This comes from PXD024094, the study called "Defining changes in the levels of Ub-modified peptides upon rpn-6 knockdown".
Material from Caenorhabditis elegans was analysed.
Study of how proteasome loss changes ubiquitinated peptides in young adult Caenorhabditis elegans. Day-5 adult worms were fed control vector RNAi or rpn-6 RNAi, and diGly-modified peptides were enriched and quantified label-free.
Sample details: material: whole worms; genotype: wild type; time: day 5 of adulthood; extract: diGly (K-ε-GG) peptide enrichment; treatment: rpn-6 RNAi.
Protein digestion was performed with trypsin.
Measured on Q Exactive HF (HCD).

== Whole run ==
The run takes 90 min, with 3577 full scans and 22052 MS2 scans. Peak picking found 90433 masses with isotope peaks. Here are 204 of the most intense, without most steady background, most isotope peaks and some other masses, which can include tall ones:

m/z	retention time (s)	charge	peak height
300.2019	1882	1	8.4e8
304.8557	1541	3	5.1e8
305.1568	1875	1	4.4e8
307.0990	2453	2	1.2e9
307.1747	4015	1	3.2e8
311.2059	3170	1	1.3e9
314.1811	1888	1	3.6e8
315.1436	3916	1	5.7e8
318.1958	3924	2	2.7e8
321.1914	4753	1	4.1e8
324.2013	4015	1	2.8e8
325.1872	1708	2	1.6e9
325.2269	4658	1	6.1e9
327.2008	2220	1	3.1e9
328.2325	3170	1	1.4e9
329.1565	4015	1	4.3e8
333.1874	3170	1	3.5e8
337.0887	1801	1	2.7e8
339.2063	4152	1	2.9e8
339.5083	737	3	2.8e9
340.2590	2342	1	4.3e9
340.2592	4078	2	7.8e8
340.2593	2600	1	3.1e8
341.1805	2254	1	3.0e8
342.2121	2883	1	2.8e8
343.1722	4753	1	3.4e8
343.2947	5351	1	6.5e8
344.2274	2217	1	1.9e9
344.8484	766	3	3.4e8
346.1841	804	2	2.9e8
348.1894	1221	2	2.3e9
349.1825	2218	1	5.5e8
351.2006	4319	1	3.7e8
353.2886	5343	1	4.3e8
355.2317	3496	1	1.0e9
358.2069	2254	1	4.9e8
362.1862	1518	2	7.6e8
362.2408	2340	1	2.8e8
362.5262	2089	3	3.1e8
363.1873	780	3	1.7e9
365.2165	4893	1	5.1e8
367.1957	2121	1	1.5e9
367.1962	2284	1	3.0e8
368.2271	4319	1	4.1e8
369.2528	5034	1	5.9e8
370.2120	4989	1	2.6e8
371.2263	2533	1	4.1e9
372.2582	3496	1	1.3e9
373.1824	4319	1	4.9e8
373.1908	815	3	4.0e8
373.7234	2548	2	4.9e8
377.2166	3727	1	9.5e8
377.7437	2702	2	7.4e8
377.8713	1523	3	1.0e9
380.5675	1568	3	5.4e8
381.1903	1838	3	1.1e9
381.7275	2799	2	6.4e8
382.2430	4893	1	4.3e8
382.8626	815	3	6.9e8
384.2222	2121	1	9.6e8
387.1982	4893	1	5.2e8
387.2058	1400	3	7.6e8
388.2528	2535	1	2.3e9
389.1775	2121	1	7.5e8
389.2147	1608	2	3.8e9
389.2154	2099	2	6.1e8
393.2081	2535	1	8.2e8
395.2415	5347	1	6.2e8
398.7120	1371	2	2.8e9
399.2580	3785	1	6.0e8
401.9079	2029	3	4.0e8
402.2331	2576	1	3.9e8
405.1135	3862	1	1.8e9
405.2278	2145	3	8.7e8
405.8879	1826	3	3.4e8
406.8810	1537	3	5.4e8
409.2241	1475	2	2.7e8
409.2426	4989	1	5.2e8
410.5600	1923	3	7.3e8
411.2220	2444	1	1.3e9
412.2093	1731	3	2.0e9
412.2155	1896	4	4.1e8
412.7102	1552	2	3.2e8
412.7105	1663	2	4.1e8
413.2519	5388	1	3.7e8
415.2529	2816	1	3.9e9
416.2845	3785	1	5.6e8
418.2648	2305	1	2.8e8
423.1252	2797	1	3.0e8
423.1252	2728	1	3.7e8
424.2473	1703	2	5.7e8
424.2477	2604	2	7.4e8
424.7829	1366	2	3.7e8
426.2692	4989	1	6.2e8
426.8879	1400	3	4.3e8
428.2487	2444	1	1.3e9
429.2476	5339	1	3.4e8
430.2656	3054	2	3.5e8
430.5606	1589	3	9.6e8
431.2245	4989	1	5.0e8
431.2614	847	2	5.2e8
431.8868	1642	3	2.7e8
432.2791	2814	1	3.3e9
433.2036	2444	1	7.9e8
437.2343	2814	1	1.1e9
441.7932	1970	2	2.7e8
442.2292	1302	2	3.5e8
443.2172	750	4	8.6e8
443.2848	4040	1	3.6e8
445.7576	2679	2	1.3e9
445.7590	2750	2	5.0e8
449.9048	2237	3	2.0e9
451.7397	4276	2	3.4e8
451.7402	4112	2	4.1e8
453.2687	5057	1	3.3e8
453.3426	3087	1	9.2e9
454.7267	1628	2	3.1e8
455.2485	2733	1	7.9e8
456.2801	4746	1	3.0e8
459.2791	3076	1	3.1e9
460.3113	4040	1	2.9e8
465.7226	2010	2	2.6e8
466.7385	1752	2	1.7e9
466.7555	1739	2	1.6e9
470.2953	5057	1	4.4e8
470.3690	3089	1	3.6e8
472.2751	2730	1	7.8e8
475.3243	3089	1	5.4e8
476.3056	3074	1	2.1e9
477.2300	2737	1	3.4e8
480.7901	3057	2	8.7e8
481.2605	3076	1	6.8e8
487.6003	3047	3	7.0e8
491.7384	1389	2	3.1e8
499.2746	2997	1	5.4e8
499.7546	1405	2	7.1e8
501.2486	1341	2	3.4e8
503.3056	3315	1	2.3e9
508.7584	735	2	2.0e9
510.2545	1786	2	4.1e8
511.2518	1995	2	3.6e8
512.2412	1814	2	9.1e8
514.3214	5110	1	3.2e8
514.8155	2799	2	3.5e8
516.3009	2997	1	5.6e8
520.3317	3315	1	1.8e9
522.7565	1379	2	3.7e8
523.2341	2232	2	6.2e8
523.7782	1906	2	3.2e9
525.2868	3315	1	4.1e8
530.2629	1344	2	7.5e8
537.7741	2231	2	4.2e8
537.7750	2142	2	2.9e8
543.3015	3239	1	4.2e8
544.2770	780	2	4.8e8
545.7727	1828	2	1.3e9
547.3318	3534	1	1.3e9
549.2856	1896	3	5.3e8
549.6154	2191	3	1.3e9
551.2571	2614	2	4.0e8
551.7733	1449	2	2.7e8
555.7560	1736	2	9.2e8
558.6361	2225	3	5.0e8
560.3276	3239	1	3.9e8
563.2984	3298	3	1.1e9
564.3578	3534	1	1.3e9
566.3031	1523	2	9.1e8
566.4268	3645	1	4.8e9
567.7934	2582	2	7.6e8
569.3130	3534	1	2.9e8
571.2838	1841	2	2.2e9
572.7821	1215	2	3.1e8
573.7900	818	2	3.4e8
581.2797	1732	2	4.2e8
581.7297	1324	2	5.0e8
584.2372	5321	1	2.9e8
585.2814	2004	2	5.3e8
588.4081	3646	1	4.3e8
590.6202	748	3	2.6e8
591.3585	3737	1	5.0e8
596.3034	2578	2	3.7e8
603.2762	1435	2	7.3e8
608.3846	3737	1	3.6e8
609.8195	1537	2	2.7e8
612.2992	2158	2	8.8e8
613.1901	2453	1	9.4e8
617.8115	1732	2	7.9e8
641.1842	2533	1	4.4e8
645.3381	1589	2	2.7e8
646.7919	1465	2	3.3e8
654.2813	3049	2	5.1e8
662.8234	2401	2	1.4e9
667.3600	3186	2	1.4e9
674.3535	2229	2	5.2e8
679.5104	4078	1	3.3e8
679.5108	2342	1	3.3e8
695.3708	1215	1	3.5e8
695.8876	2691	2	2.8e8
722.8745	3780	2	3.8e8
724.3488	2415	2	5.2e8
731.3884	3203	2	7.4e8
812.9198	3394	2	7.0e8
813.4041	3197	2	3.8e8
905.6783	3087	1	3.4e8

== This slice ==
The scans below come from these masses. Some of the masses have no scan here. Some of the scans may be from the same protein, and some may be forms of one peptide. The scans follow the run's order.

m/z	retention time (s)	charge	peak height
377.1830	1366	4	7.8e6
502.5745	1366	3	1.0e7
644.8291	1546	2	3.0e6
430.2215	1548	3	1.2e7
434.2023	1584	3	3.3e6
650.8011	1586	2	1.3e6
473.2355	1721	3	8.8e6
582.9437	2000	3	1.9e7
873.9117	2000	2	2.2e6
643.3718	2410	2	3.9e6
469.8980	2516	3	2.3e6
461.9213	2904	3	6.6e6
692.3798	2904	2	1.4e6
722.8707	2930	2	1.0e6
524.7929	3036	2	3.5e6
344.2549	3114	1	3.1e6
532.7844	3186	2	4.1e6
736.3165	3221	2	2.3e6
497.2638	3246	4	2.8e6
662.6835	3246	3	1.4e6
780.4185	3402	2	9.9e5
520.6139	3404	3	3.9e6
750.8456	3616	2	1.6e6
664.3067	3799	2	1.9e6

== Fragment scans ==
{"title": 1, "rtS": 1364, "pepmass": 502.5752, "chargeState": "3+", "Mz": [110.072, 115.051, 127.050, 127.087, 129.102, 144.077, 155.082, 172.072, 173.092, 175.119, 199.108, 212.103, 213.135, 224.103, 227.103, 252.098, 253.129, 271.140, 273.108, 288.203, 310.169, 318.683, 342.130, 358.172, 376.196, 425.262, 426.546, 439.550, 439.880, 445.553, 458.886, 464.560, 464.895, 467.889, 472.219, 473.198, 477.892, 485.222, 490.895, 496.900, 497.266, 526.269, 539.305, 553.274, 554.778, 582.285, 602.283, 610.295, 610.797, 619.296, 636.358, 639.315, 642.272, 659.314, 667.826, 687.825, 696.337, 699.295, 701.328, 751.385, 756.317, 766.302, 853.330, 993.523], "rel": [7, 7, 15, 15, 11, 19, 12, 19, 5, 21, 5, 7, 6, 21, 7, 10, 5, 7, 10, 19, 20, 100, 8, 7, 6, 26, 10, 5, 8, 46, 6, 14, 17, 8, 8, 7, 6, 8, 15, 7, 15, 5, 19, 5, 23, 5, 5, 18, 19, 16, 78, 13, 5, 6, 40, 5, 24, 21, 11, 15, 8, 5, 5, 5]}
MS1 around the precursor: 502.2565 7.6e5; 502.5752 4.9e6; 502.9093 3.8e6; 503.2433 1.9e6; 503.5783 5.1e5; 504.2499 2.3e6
Proposed peptide: NGPEDK[GG]DPNHLR (0.99)
Ions assigned: imm H at 110.07 | GP-28 internal at 127.09 | a2 at 144.08 | GP internal at 155.08 | b2 at 172.07 | y1 at 175.12 | PE-28 internal at 199.11 | PN internal at 212.10 | y3^2+ at 213.14 | PE internal at 227.10 | b3-17 at 252.10 | y2 at 288.20 | y5-17^2+ at 310.17 | y5^2+ at 318.68 | PED internal at 342.13 | DK[GG] internal at 358.17 | y6^2+ at 376.20 | y3 at 425.26 | y10^3+ at 445.55 | y11^3+ at 464.56 | y11^3+ 13C at 464.90 | DK[GG]D internal at 473.20 | precursor-17^3+ at 496.90 | y7^2+ at 497.27 | y4 at 539.31 | y8^2+ at 554.78 | y9-18^2+ at 610.30 | y9-18^2+ 13C at 610.80 | y9^2+ at 619.30 | y5 at 636.36 | y10-17^2+ at 659.31 | y10^2+ at 667.83 | y11-17^2+ at 687.83 | y11^2+ at 696.34 | PEDK[GG]D internal at 699.30 | y6 at 751.39 | b7-17 at 853.33 | y7 at 993.52

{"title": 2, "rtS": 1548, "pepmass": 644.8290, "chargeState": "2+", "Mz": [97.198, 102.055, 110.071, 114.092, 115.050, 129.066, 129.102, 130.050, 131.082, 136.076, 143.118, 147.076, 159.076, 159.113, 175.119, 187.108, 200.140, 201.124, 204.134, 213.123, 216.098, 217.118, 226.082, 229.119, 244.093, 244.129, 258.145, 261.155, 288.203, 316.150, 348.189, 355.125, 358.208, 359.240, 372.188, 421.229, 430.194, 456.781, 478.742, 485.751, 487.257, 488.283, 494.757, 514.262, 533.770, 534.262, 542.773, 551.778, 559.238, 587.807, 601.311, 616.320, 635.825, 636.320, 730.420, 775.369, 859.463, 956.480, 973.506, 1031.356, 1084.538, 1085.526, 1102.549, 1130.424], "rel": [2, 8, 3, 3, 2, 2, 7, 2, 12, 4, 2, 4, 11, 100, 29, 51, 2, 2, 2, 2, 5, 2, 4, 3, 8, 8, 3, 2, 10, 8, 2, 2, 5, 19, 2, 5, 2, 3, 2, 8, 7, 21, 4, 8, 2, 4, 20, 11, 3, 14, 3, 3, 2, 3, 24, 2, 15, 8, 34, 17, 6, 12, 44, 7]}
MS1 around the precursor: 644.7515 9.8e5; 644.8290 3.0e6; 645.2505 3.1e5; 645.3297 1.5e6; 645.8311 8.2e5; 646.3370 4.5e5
Proposed peptide: SVENEK[GG]EAIR (0.99)
Ions assigned: imm E at 102.06 | a2 at 159.11 | y1 at 175.12 | b2 at 187.11 | VE-28 internal at 201.12 | EN-28 internal at 216.10 | EN-18 internal at 226.08 | VE internal at 229.12 | EN internal at 244.09 | y2 at 288.20 | b3 at 316.15 | y3 at 359.24 | EK[GG] internal at 372.19 | y6-18^2+ at 421.23 | b4 at 430.19 | y7-17^2+ at 478.74 | y7^2+ at 487.26 | y4 at 488.28 | y8-18^2+ at 542.77 | y8^2+ at 551.78 | b5 at 559.24 | y9^2+ at 601.31 | precursor-18^2+ at 635.83 | precursor-17^2+ at 636.32 | y5 at 730.42 | y6 at 859.46 | y7-17 at 956.48 | y7 at 973.51 | y8-18 at 1084.54 | y8-17 at 1085.53 | y8 at 1102.55

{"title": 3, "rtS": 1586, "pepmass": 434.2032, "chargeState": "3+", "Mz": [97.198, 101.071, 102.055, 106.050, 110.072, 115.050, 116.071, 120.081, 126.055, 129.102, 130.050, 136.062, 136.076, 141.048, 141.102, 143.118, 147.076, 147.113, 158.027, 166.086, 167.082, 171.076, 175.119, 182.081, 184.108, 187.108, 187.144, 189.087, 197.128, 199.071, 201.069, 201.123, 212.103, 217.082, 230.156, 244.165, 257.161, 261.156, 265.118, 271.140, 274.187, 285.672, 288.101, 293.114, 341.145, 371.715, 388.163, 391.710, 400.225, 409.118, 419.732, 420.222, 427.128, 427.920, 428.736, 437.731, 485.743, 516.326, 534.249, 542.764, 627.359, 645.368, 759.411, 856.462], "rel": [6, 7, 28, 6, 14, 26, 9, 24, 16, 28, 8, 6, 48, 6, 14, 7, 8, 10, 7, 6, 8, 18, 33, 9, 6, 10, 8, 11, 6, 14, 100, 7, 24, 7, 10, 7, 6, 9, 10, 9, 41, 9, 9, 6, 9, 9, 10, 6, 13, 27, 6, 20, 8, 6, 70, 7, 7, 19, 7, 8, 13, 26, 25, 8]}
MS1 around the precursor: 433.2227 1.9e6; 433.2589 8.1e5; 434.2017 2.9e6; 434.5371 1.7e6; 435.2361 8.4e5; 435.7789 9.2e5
Proposed peptide: ESC[Nethylmaleimide]PNEK[GG]VR (0.99)
Ions assigned: a1 at 102.06 | y1 at 175.12 | a2 at 189.09 | b2-18 at 199.07 | b2 at 217.08 | y2-17 at 257.16 | y2 at 274.19 | PNE internal at 341.15 | y6-18^2+ at 419.73 | y6-17^2+ at 420.22 | b3-18 at 427.13 | y6^2+ at 428.74 | y3 at 516.33 | y7-17^2+ at 534.25 | y7^2+ at 542.76 | y4-18 at 627.36 | y4 at 645.37 | y5 at 759.41 | y6 at 856.46

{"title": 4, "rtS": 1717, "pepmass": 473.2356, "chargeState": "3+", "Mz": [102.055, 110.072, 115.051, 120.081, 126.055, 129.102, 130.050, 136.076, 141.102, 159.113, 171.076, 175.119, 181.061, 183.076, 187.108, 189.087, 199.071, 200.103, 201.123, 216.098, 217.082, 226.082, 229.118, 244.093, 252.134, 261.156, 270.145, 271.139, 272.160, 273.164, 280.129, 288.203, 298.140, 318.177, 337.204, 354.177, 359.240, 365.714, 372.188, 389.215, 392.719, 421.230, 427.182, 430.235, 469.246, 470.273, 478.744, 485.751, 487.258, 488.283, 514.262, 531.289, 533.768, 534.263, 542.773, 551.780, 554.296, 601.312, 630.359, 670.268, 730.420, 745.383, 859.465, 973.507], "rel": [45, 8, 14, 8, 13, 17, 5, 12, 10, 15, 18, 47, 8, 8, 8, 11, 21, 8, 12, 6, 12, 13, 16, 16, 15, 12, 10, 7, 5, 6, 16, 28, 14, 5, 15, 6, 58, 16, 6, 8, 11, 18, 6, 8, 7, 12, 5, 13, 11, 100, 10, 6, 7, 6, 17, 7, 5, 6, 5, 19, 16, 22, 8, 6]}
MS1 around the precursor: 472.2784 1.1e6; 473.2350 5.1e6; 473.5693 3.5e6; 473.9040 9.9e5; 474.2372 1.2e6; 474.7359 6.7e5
Relative to scan 2, the neutral mass is about 129.04 Da heavier. The peaks in common include that scan's y3, y4, y5, y6, y7, y7^2+, y8^2+ and y9^2+.
Proposed peptide: ESVENEK[GG]EAIR (0.99)
Ions assigned: a1 at 102.06 | SV-28 internal at 159.11 | y1 at 175.12 | SV internal at 187.11 | a2 at 189.09 | b2-18 at 199.07 | VE-28 internal at 201.12 | EN-28 internal at 216.10 | b2 at 217.08 | EN-18 internal at 226.08 | VE internal at 229.12 | EN internal at 244.09 | y2 at 288.20 | b3-18 at 298.14 | EK[GG]-18 internal at 354.18 | y3 at 359.24 | y5^2+ at 365.71 | EK[GG] internal at 372.19 | y6-18^2+ at 421.23 | b4-18 at 427.18 | y6^2+ at 430.24 | y4-18 at 470.27 | y7-17^2+ at 478.74 | y7^2+ at 487.26 | y4 at 488.28 | y8-18^2+ at 542.77 | y8^2+ at 551.78 | y9^2+ at 601.31 | b6-18 at 670.27 | y5 at 730.42 | y6 at 859.47 | y7 at 973.51

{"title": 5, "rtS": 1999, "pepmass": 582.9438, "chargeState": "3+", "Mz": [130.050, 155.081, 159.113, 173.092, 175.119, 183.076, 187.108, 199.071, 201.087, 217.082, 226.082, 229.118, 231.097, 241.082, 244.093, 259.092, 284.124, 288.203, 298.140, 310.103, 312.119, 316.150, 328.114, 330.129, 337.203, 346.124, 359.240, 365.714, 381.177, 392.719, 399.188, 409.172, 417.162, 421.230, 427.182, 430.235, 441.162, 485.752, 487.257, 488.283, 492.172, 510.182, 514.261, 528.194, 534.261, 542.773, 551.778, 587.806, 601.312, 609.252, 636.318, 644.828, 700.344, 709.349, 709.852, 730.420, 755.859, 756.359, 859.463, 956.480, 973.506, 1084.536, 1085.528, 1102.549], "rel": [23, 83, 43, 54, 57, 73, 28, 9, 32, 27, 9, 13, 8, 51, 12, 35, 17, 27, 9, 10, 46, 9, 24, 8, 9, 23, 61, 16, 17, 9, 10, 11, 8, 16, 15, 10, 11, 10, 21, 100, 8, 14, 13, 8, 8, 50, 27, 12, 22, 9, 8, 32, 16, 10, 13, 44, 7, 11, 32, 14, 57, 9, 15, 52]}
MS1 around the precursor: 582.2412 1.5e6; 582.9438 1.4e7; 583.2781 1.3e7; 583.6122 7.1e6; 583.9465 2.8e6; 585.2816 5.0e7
Relative to scan 4, this peptide measures about 329.12 Da heavier. The peaks in common include scan 4's y5, y5^2+, y6, y6^2+, y7, y7^2+, y8^2+ and y9^2+.
Proposed peptide: EAEESVENEK[GG]EAIR (0.99)
Ions assigned: SV-28 internal at 159.11 | a2 at 173.09 | y1 at 175.12 | b2-18 at 183.08 | SV internal at 187.11 | ES-18 internal at 199.07 | b2 at 201.09 | ES internal at 217.08 | EN-18 internal at 226.08 | VE internal at 229.12 | EE-28 internal at 231.10 | EE-18 internal at 241.08 | EN internal at 244.09 | EE internal at 259.09 | y2 at 288.20 | ESV-18 internal at 298.14 | b3-18 at 312.12 | ESV internal at 316.15 | EES-18 internal at 328.11 | b3 at 330.13 | EES internal at 346.12 | y3 at 359.24 | y5^2+ at 365.71 | AEES internal at 417.16 | y6-18^2+ at 421.23 | y6^2+ at 430.24 | b4-18 at 441.16 | y7^2+ at 487.26 | y4 at 488.28 | b5-18 at 528.19 | y8-18^2+ at 542.77 | y8^2+ at 551.78 | y9^2+ at 601.31 | y10-17^2+ at 636.32 | y10^2+ at 644.83 | y11-18^2+ at 700.34 | y11^2+ at 709.35 | y11^2+ 13C at 709.85 | y5 at 730.42 | y6 at 859.46 | y7-17 at 956.48 | y7 at 973.51 | y8-18 at 1084.54 | y8-17 at 1085.53 | y8 at 1102.55

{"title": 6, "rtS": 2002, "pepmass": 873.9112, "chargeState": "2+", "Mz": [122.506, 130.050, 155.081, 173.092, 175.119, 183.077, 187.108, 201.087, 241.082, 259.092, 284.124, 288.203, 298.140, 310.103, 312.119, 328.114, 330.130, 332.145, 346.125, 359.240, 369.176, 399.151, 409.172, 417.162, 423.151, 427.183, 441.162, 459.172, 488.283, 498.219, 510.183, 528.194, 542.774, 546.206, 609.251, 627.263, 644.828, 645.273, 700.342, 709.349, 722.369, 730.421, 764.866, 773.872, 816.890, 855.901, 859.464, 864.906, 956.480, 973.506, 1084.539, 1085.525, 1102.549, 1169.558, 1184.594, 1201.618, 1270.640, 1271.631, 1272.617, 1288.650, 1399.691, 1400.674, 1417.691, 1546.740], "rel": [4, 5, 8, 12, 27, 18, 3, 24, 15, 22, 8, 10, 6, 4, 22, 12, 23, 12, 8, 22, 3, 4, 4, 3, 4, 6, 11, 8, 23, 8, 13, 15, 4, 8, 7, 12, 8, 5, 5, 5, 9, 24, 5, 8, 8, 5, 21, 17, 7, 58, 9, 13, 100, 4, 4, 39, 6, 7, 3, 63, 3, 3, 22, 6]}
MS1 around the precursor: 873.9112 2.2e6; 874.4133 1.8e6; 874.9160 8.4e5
Same neutral mass as scan 5, at another charge and at about the same time. Recurring here: that scan's y3, y4, y5, y6, y7, y8, y10^2+ and y11^2+.
Proposed peptide: EAEESVENEK[GG]EAIR (0.99)
Ions assigned: a2 at 173.09 | y1 at 175.12 | b2-18 at 183.08 | SV internal at 187.11 | b2 at 201.09 | EE-18 internal at 241.08 | EE internal at 259.09 | y2 at 288.20 | b3-18 at 312.12 | EES-18 internal at 328.11 | b3 at 330.13 | EES internal at 346.13 | y3 at 359.24 | AEES internal at 417.16 | b4-18 at 441.16 | b4 at 459.17 | y4 at 488.28 | b5-18 at 528.19 | y8-18^2+ at 542.77 | b5 at 546.21 | b6-18 at 627.26 | y10^2+ at 644.83 | b6 at 645.27 | y11-18^2+ at 700.34 | y11^2+ at 709.35 | y5 at 730.42 | y12-18^2+ at 764.87 | y12^2+ at 773.87 | y6 at 859.46 | precursor-18^2+ at 864.91 | y7-17 at 956.48 | y7 at 973.51 | y8-18 at 1084.54 | y8-17 at 1085.53 | y8 at 1102.55 | y9-17 at 1184.59 | y9 at 1201.62 | y10-18 at 1270.64 | y10-17 at 1271.63 | y10 at 1288.65 | y11-18 at 1399.69 | y11-17 at 1400.67 | y11 at 1417.69 | y12 at 1546.74

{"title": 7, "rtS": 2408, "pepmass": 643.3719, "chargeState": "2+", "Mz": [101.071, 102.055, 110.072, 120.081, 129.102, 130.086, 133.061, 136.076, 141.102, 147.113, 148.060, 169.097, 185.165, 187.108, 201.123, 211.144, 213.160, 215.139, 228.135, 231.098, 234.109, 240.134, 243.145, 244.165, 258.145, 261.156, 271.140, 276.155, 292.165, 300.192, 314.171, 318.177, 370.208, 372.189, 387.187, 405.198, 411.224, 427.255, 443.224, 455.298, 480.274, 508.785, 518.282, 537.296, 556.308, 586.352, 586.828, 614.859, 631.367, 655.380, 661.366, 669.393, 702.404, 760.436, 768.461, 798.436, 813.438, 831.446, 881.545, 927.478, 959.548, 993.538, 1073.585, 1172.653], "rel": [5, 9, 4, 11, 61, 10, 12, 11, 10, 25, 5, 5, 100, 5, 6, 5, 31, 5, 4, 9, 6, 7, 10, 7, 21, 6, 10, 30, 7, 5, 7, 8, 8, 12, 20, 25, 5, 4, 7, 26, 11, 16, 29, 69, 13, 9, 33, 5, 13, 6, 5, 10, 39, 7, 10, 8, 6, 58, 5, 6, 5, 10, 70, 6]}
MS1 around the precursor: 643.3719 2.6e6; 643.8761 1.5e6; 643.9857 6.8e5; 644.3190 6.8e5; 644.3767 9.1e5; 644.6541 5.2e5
Proposed peptide: LVK[GG]EAIIEEK (0.99)
Ions assigned: imm E at 102.06 | y1-18 at 129.10 | y1-17 at 130.09 | y1 at 147.11 | a2 at 185.17 | b2 at 213.16 | y2-18 at 258.15 | y2 at 276.16 | EAI internal at 314.17 | K[GG]E internal at 372.19 | y3-18 at 387.19 | y3 at 405.20 | EAII internal at 427.26 | K[GG]EA internal at 443.22 | b3 at 455.30 | y4 at 518.28 | y8^2+ at 537.30 | K[GG]EAI internal at 556.31 | y9^2+ at 586.83 | y5 at 631.37 | b5 at 655.38 | y6 at 702.40 | b6 at 768.46 | y7-18 at 813.44 | y7 at 831.45 | b7 at 881.55 | y8 at 1073.59 | y9 at 1172.65

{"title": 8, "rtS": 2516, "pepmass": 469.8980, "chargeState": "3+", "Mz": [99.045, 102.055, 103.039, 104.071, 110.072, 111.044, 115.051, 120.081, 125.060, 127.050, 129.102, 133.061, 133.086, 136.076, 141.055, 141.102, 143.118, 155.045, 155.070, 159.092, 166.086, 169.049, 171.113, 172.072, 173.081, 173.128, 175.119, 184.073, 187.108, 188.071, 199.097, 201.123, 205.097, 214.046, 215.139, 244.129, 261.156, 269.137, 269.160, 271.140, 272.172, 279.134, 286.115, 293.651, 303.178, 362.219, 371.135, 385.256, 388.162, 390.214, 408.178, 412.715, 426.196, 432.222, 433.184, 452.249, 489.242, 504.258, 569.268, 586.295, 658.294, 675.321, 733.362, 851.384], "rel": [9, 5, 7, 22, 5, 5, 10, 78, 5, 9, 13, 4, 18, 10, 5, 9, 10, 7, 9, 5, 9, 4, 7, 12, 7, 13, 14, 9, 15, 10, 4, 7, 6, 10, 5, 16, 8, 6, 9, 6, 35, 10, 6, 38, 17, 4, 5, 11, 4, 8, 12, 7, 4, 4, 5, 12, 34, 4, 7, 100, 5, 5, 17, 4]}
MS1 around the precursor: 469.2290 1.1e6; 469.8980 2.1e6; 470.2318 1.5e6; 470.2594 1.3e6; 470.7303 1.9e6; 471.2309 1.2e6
Proposed peptide: GNNFK[GG]FPGEQR (0.99)
Ions assigned: imm E at 102.06 | imm F at 120.08 | b2-17 at 155.05 | b2 at 172.07 | y1 at 175.12 | b3 at 286.12 | y5^2+ at 293.65 | y2 at 303.18 | FK[GG]-28 internal at 362.22 | FK[GG] internal at 390.21 | y3 at 432.22 | b4 at 433.18 | y4 at 489.24 | NFK[GG] internal at 504.26 | y5-17 at 569.27 | y5 at 586.30 | b5-17 at 658.29 | b5 at 675.32 | y6 at 733.36

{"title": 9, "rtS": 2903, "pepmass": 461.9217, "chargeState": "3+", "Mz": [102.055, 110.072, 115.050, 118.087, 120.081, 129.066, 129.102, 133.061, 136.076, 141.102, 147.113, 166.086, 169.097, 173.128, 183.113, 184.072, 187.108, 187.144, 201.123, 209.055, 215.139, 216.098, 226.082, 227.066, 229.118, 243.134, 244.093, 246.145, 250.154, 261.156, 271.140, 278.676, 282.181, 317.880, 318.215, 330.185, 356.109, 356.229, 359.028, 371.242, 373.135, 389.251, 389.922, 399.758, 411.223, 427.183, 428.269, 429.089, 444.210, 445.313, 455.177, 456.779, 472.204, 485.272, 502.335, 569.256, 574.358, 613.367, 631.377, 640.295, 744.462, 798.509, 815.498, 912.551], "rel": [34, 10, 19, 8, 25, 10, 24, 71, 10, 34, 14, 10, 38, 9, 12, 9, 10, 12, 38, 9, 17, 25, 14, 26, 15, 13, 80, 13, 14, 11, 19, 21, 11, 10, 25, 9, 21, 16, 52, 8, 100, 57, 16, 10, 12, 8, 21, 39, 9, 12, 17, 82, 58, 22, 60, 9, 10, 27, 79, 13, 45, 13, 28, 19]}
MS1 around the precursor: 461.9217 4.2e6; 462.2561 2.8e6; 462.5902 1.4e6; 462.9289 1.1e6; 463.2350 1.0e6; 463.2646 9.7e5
Proposed peptide: DQEVPALELK[GG]K (0.98)
Ions assigned: imm E at 102.06 | y1-18 at 129.10 | PA-28 internal at 141.10 | y1 at 147.11 | PA internal at 169.10 | EV-28 internal at 201.12 | LE-28 internal at 215.14 | a2 at 216.10 | b2-18 at 226.08 | b2-17 at 227.07 | EV internal at 229.12 | LE internal at 243.13 | b2 at 244.09 | PAL internal at 282.18 | b3-17 at 356.11 | LK[GG] internal at 356.23 | y2-18 at 371.24 | b3 at 373.14 | y2 at 389.25 | PALE internal at 411.22 | a4 at 444.21 | b4-17 at 455.18 | y7^2+ at 456.78 | b4 at 472.20 | ELK[GG] internal at 485.27 | y3 at 502.34 | b5 at 569.26 | y4-18 at 613.37 | y4 at 631.38 | b6 at 640.30 | y5 at 744.46 | y6 at 815.50 | y7 at 912.55

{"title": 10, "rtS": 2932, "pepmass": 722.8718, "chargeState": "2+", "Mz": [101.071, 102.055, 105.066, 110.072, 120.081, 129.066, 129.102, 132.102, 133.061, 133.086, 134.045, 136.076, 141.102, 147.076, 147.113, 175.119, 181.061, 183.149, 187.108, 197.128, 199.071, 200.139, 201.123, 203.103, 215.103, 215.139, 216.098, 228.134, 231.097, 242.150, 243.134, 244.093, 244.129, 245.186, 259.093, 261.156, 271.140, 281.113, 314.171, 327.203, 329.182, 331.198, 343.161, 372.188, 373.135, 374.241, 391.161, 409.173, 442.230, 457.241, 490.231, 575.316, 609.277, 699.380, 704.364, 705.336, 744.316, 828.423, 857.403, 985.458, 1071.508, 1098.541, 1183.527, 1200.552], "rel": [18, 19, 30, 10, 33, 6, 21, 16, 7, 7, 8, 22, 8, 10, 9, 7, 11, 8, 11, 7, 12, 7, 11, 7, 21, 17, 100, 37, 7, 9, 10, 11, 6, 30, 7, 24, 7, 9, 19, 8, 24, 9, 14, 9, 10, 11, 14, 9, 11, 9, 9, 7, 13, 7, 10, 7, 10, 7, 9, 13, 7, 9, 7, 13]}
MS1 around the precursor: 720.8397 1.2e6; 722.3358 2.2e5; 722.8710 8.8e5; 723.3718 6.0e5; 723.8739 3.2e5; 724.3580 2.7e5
Proposed peptide: SQLQK[GG]ENEELL (0.90)
Ions assigned: imm Q at 101.07 | imm E at 102.06 | y1 at 132.10 | b2-17 at 199.07 | b2 at 216.10 | y2 at 245.19 | b3 at 329.18 | ENE internal at 373.14 | b4 at 457.24 | b5 at 699.38 | b6 at 828.42 | b8 at 1071.51 | y8-18 at 1098.54 | b9-17 at 1183.53 | b9 at 1200.55

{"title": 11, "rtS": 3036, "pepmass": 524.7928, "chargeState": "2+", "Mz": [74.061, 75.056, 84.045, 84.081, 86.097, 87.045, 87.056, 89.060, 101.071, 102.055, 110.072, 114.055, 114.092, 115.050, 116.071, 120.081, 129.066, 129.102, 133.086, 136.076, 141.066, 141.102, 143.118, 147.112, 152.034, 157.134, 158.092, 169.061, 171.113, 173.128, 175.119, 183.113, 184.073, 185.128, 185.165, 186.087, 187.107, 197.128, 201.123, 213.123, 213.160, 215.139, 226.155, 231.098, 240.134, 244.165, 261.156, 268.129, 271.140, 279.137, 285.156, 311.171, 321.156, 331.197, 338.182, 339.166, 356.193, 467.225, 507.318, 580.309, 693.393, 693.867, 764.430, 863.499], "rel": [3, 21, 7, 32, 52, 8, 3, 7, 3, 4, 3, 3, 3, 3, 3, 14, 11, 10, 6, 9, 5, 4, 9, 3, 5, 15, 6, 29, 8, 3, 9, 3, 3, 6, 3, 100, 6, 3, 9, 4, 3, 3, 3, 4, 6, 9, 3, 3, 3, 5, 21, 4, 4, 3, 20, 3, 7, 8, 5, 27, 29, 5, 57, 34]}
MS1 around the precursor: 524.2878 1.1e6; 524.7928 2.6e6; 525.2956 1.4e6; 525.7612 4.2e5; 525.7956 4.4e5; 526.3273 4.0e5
Proposed peptide: GQVAIIEYR (0.99)
Ions assigned: imm E-18 at 84.05 | imm L/I at 86.10 | imm Q at 101.07 | imm E at 102.06 | imm Y at 136.08 | VA-28 internal at 143.12 | AI-28 internal at 157.13 | a2 at 158.09 | b2-17 at 169.06 | VA internal at 171.11 | y1 at 175.12 | AI internal at 185.13 | b2 at 186.09 | b3-17 at 268.13 | b3 at 285.16 | y2-17 at 321.16 | y2 at 338.18 | b4-17 at 339.17 | b4 at 356.19 | y3 at 467.23 | y4 at 580.31 | y5 at 693.39 | y6 at 764.43 | y7 at 863.50

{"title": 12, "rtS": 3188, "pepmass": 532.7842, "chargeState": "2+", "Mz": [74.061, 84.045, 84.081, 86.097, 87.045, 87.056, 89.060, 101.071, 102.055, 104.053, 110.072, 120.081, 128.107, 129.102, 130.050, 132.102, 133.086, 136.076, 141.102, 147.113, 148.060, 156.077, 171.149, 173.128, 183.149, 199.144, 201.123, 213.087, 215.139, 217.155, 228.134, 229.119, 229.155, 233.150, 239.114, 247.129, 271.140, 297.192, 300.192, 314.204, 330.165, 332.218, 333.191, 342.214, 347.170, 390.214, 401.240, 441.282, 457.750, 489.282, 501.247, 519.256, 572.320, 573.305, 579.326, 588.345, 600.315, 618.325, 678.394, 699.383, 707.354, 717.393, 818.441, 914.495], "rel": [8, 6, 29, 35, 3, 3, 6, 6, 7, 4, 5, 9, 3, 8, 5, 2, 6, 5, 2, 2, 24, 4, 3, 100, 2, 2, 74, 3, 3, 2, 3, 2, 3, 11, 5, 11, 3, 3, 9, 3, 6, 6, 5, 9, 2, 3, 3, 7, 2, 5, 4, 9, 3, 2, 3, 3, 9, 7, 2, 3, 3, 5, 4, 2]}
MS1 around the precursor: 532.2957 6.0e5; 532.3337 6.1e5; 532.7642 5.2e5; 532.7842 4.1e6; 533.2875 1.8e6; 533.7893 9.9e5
Proposed peptide: TVEFK[GG]VVE (0.99)
Ions assigned: a1 at 74.06 | imm E-18 at 84.05 | imm E at 102.06 | imm F at 120.08 | y1-18 at 130.05 | y1 at 148.06 | VV-28 internal at 171.15 | a2 at 173.13 | VV internal at 199.14 | b2 at 201.12 | y2-18 at 229.12 | y2 at 247.13 | b3 at 330.17 | K[GG]V internal at 342.21 | FK[GG] internal at 390.21 | K[GG]VV internal at 441.28 | FK[GG]V internal at 489.28 | EFK[GG]-18 internal at 501.25 | EFK[GG] internal at 519.26 | VEFK[GG] internal at 618.33 | y5-18 at 717.39 | b6 at 818.44

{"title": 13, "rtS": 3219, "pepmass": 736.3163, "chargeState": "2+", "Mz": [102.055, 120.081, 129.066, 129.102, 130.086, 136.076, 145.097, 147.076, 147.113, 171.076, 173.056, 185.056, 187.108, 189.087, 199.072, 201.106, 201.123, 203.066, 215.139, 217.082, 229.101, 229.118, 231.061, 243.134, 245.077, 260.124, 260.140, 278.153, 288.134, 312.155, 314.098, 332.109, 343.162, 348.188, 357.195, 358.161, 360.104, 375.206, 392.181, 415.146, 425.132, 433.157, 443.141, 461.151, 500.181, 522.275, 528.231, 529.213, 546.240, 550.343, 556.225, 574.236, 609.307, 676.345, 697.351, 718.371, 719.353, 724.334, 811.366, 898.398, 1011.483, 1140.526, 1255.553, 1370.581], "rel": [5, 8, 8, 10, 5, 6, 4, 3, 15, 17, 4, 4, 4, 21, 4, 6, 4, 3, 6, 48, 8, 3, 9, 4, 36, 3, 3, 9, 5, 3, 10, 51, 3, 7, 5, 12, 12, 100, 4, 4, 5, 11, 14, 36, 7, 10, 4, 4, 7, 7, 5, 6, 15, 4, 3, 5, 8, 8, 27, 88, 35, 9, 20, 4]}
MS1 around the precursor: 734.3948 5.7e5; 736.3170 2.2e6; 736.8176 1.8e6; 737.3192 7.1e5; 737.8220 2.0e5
Proposed peptide: TDDELSSDSFPMK (0.99)
Ions assigned: imm E at 102.06 | imm F at 120.08 | y1-18 at 129.10 | y1-17 at 130.09 | y1 at 147.11 | SD-18 internal at 185.06 | a2 at 189.09 | b2-18 at 199.07 | PM-28 internal at 201.11 | LS internal at 201.12 | SD internal at 203.07 | EL-28 internal at 215.14 | b2 at 217.08 | PM internal at 229.10 | DD internal at 231.06 | EL internal at 243.13 | DE internal at 245.08 | y2 at 278.15 | b3-18 at 314.10 | b3 at 332.11 | y3-18 at 357.20 | DEL internal at 358.16 | DDE internal at 360.10 | y3 at 375.21 | a4 at 433.16 | b4-18 at 443.14 | b4 at 461.15 | y4 at 522.28 | a5 at 546.24 | b5-18 at 556.23 | b5 at 574.24 | y5 at 609.31 | y6 at 724.33 | y7 at 811.37 | y8 at 898.40 | y9 at 1011.48 | y10 at 1140.53 | y11 at 1255.55 | y12 at 1370.58

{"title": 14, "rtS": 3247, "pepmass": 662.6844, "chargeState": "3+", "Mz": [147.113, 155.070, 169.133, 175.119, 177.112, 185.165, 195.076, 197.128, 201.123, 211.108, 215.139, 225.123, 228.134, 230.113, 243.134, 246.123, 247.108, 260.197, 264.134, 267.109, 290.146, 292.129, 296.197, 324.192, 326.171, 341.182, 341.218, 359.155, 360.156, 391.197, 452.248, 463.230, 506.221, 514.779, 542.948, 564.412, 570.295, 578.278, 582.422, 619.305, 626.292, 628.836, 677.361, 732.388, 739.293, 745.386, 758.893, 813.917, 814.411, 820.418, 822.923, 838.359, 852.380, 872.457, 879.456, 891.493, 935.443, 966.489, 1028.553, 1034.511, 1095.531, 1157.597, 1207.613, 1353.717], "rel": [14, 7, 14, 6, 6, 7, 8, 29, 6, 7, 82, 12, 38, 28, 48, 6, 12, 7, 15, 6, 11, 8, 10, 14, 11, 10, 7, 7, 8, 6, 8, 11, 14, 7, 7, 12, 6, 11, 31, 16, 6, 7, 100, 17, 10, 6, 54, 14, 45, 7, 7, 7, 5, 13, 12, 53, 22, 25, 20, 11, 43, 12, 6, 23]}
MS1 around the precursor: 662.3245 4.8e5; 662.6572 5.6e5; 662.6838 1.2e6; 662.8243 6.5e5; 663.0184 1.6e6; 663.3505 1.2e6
Proposed peptide: ELVQYPVEHPEK[GG]YLK (0.98)
Ions assigned: y1 at 147.11 | PV-28 internal at 169.13 | PV internal at 197.13 | a2 at 215.14 | b2-18 at 225.12 | VQ internal at 228.13 | b2 at 243.13 | y2 at 260.20 | QY-28 internal at 264.13 | EH internal at 267.11 | QY internal at 292.13 | b3-18 at 324.19 | PVE internal at 326.17 | LVQ internal at 341.22 | VQY internal at 391.20 | b4-18 at 452.25 | PVEH internal at 463.23 | y7^2+ at 514.78 | y8-18^2+ at 570.30 | y9^2+ at 628.84 | y10^2+ at 677.36 | PEK[GG]YL internal at 745.39 | y11^2+ at 758.89 | y12-18^2+ at 813.92 | y12-17^2+ at 814.41 | y12^2+ at 822.92 | y13^2+ at 872.46 | y6 at 891.49 | y7 at 1028.55 | y8 at 1157.60 | y10 at 1353.72

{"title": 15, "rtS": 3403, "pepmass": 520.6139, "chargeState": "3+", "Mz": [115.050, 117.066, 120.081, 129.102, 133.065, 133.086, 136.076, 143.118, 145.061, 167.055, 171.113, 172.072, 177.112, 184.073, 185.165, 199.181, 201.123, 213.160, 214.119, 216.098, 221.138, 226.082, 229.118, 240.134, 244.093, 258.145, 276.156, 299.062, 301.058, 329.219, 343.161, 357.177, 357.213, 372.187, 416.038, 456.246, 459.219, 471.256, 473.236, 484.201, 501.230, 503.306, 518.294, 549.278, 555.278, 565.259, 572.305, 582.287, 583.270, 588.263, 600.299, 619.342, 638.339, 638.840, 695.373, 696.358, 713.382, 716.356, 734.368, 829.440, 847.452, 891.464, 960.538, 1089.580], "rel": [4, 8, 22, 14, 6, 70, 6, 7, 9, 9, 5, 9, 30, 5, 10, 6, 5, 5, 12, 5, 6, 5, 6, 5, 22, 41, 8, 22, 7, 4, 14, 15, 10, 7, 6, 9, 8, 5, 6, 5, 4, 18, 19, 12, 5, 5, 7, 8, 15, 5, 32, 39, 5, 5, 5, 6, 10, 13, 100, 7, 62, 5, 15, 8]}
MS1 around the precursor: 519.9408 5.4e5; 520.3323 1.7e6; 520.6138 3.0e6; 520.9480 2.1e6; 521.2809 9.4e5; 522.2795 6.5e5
Proposed peptide: SGLVNELIDTK[GG]EK (0.98)
Ions assigned: a2 at 117.07 | y1-18 at 129.10 | GL-28 internal at 143.12 | b2 at 145.06 | GL internal at 171.11 | LV-28 internal at 185.17 | ID-28 internal at 201.12 | LV internal at 213.16 | VN internal at 214.12 | NE-28 internal at 216.10 | NE-18 internal at 226.08 | ID internal at 229.12 | b3-18 at 240.13 | NE internal at 244.09 | b3 at 258.15 | y2 at 276.16 | a4 at 329.22 | VNE internal at 343.16 | NEL internal at 357.18 | b4 at 357.21 | K[GG]E internal at 372.19 | LVNE internal at 456.25 | DTK[GG] internal at 459.22 | b5 at 471.26 | TK[GG]E internal at 473.24 | y3 at 518.29 | a6 at 572.31 | b6-18 at 582.29 | b6-17 at 583.27 | DTK[GG]E internal at 588.26 | b6 at 600.30 | y4 at 619.34 | b7-18 at 695.37 | b7-17 at 696.36 | b7 at 713.38 | y5-18 at 716.36 | y5 at 734.37 | y6-18 at 829.44 | y6 at 847.45 | y7 at 960.54 | y8 at 1089.58

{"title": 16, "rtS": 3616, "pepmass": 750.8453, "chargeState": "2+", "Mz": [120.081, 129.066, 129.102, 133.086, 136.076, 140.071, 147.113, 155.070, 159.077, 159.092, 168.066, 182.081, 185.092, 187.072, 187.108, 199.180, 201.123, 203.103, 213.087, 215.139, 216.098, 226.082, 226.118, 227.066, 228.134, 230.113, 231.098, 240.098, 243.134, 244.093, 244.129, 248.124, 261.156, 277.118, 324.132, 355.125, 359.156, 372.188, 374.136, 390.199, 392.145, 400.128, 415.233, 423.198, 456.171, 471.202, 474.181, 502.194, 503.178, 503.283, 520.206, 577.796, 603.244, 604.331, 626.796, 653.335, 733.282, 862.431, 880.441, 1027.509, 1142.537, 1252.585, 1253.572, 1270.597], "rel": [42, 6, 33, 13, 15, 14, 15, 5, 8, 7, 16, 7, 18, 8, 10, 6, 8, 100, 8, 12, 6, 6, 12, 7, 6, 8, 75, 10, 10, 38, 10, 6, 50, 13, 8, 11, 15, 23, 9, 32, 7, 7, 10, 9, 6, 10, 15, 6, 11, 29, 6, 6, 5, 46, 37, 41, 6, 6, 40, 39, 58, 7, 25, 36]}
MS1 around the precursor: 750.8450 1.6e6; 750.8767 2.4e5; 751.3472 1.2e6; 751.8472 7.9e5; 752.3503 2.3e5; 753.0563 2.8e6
Proposed peptide: TEQDFEFTLENK (0.99)
Ions assigned: imm F at 120.08 | y1-18 at 129.10 | y1 at 147.11 | a2 at 203.10 | b2-18 at 213.09 | TL internal at 215.14 | QD-28 internal at 216.10 | b2 at 231.10 | LE internal at 243.13 | QD internal at 244.09 | y2-17 at 244.13 | y2 at 261.16 | FE internal at 277.12 | b3 at 359.16 | y3-18 at 372.19 | DFE-18 internal at 374.14 | y3 at 390.20 | DFE internal at 392.15 | b4-18 at 456.17 | b4 at 474.18 | y4 at 503.28 | EQDF internal at 520.21 | b5-18 at 603.24 | y5 at 604.33 | y10-18^2+ at 626.80 | y7-18 at 862.43 | y7 at 880.44 | y8 at 1027.51 | y9 at 1142.54 | y10-18 at 1252.59 | y10-17 at 1253.57 | y10 at 1270.60

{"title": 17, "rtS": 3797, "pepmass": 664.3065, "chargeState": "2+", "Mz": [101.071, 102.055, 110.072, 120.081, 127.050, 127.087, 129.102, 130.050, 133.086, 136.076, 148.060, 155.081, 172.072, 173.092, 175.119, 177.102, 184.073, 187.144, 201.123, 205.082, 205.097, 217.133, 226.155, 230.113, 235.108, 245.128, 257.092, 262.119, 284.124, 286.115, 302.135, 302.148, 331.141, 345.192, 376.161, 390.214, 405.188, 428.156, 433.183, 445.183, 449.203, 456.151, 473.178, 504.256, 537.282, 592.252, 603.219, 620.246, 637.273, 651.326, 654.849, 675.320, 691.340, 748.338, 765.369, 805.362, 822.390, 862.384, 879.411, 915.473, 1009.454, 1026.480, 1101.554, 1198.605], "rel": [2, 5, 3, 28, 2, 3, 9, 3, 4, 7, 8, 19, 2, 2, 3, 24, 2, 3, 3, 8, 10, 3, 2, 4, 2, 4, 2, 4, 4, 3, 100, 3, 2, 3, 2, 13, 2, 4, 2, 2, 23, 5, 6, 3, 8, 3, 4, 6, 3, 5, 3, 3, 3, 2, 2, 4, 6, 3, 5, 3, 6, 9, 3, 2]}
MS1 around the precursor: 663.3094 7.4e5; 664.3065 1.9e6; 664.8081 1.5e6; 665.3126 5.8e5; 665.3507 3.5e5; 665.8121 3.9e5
Proposed peptide: GFGNNFK[GG]FPGE (0.99)
Ions assigned: imm E at 102.06 | imm F at 120.08 | PG-28 internal at 127.09 | y1-18 at 130.05 | y1 at 148.06 | PG internal at 155.08 | GN internal at 172.07 | a2 at 177.10 | y2 at 205.08 | b2 at 205.10 | FP-28 internal at 217.13 | FP internal at 245.13 | b3 at 262.12 | y3-18 at 284.12 | GNN internal at 286.12 | y3 at 302.14 | FPG internal at 302.15 | b4 at 376.16 | FK[GG] internal at 390.21 | FGNN internal at 433.18 | y4 at 449.20 | b5-17 at 473.18 | NFK[GG] internal at 504.26 | FK[GG]F internal at 537.28 | b6-17 at 620.25 | b6 at 637.27 | NFK[GG]F internal at 651.33 | y5 at 691.34 | b7-17 at 862.38 | b7 at 879.41 | b8-17 at 1009.45 | b8 at 1026.48

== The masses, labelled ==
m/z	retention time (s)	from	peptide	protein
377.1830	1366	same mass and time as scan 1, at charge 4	NGPEDK[GG]DPNHLR	Trichohyalin-like (G5ECB0)
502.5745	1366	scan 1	NGPEDK[GG]DPNHLR	Trichohyalin-like (G5ECB0)
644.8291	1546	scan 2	SVENEK[GG]EAIR	spg-20
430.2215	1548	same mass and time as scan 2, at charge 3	SVENEK[GG]EAIR	spg-20
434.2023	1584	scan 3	ESC[Nethylmaleimide]PNEK[GG]VR	cdc-48.1
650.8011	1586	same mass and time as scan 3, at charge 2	ESC[Nethylmaleimide]PNEK[GG]VR	cdc-48.1
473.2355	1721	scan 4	ESVENEK[GG]EAIR	spg-20
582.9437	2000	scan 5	EAEESVENEK[GG]EAIR	spg-20
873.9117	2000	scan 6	EAEESVENEK[GG]EAIR	spg-20
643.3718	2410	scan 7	LVK[GG]EAIIEEK	tct-1
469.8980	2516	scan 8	GNNFK[GG]FPGEQR	cdc-48.1
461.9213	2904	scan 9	DQEVPALELK[GG]K	spg-20
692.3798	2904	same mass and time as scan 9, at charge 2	DQEVPALELK[GG]K	spg-20
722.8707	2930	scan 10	SQLQK[GG]ENEELL	Dynein regulatory complex subunit 4 (Q9XW20)
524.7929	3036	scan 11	GQVAIIEYR	tct-1
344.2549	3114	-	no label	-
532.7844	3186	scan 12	TVEFK[GG]VVE	cdc-48.1 (or a close relative)
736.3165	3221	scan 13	TDDELSSDSFPMK	tct-1
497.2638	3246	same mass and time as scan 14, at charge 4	ELVQYPVEHPEK[GG]YLK	cdc-48.1 (or a close relative)
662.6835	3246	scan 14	ELVQYPVEHPEK[GG]YLK	cdc-48.1 (or a close relative)
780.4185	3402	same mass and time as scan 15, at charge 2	SGLVNELIDTK[GG]EK	Dynein regulatory complex subunit 4 (Q9XW20)
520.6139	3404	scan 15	SGLVNELIDTK[GG]EK	Dynein regulatory complex subunit 4 (Q9XW20)
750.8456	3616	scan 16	TEQDFEFTLENK	vit-3 (or a close relative)
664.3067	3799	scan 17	GFGNNFK[GG]FPGE	cdc-48.1 (or a close relative)

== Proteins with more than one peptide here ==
- Scans 2, 4, 5, 6 and 9: 4 peptides of Inheritance of peroxisomes protein 1 (spg-20, O44735). These scans cover residues 98-111 and 464-474 of its 476 residues.
- Scans 3, 8, 12, 14 and 17: 5 peptides of Transitional endoplasmic reticulum ATPase homolog 1 (cdc-48.1, P54811). These scans cover residues 81-89, 166-173, 497-511 and 778-790 of its 809 residues. 3 of the peptides could also come from a close relative.
- Scans 7, 11 and 13: 3 peptides of Translationally-controlled tumor protein homolog (tct-1, Q93573). These scans cover residues 9-21, 151-159 and 171-180 of its 181 residues.
- Scans 10 and 15: 2 peptides of Dynein regulatory complex subunit 4 (CELE_Y18D10A.11, Q9XW20). These scans cover residues 96-106 and 162-174 of its 248 residues.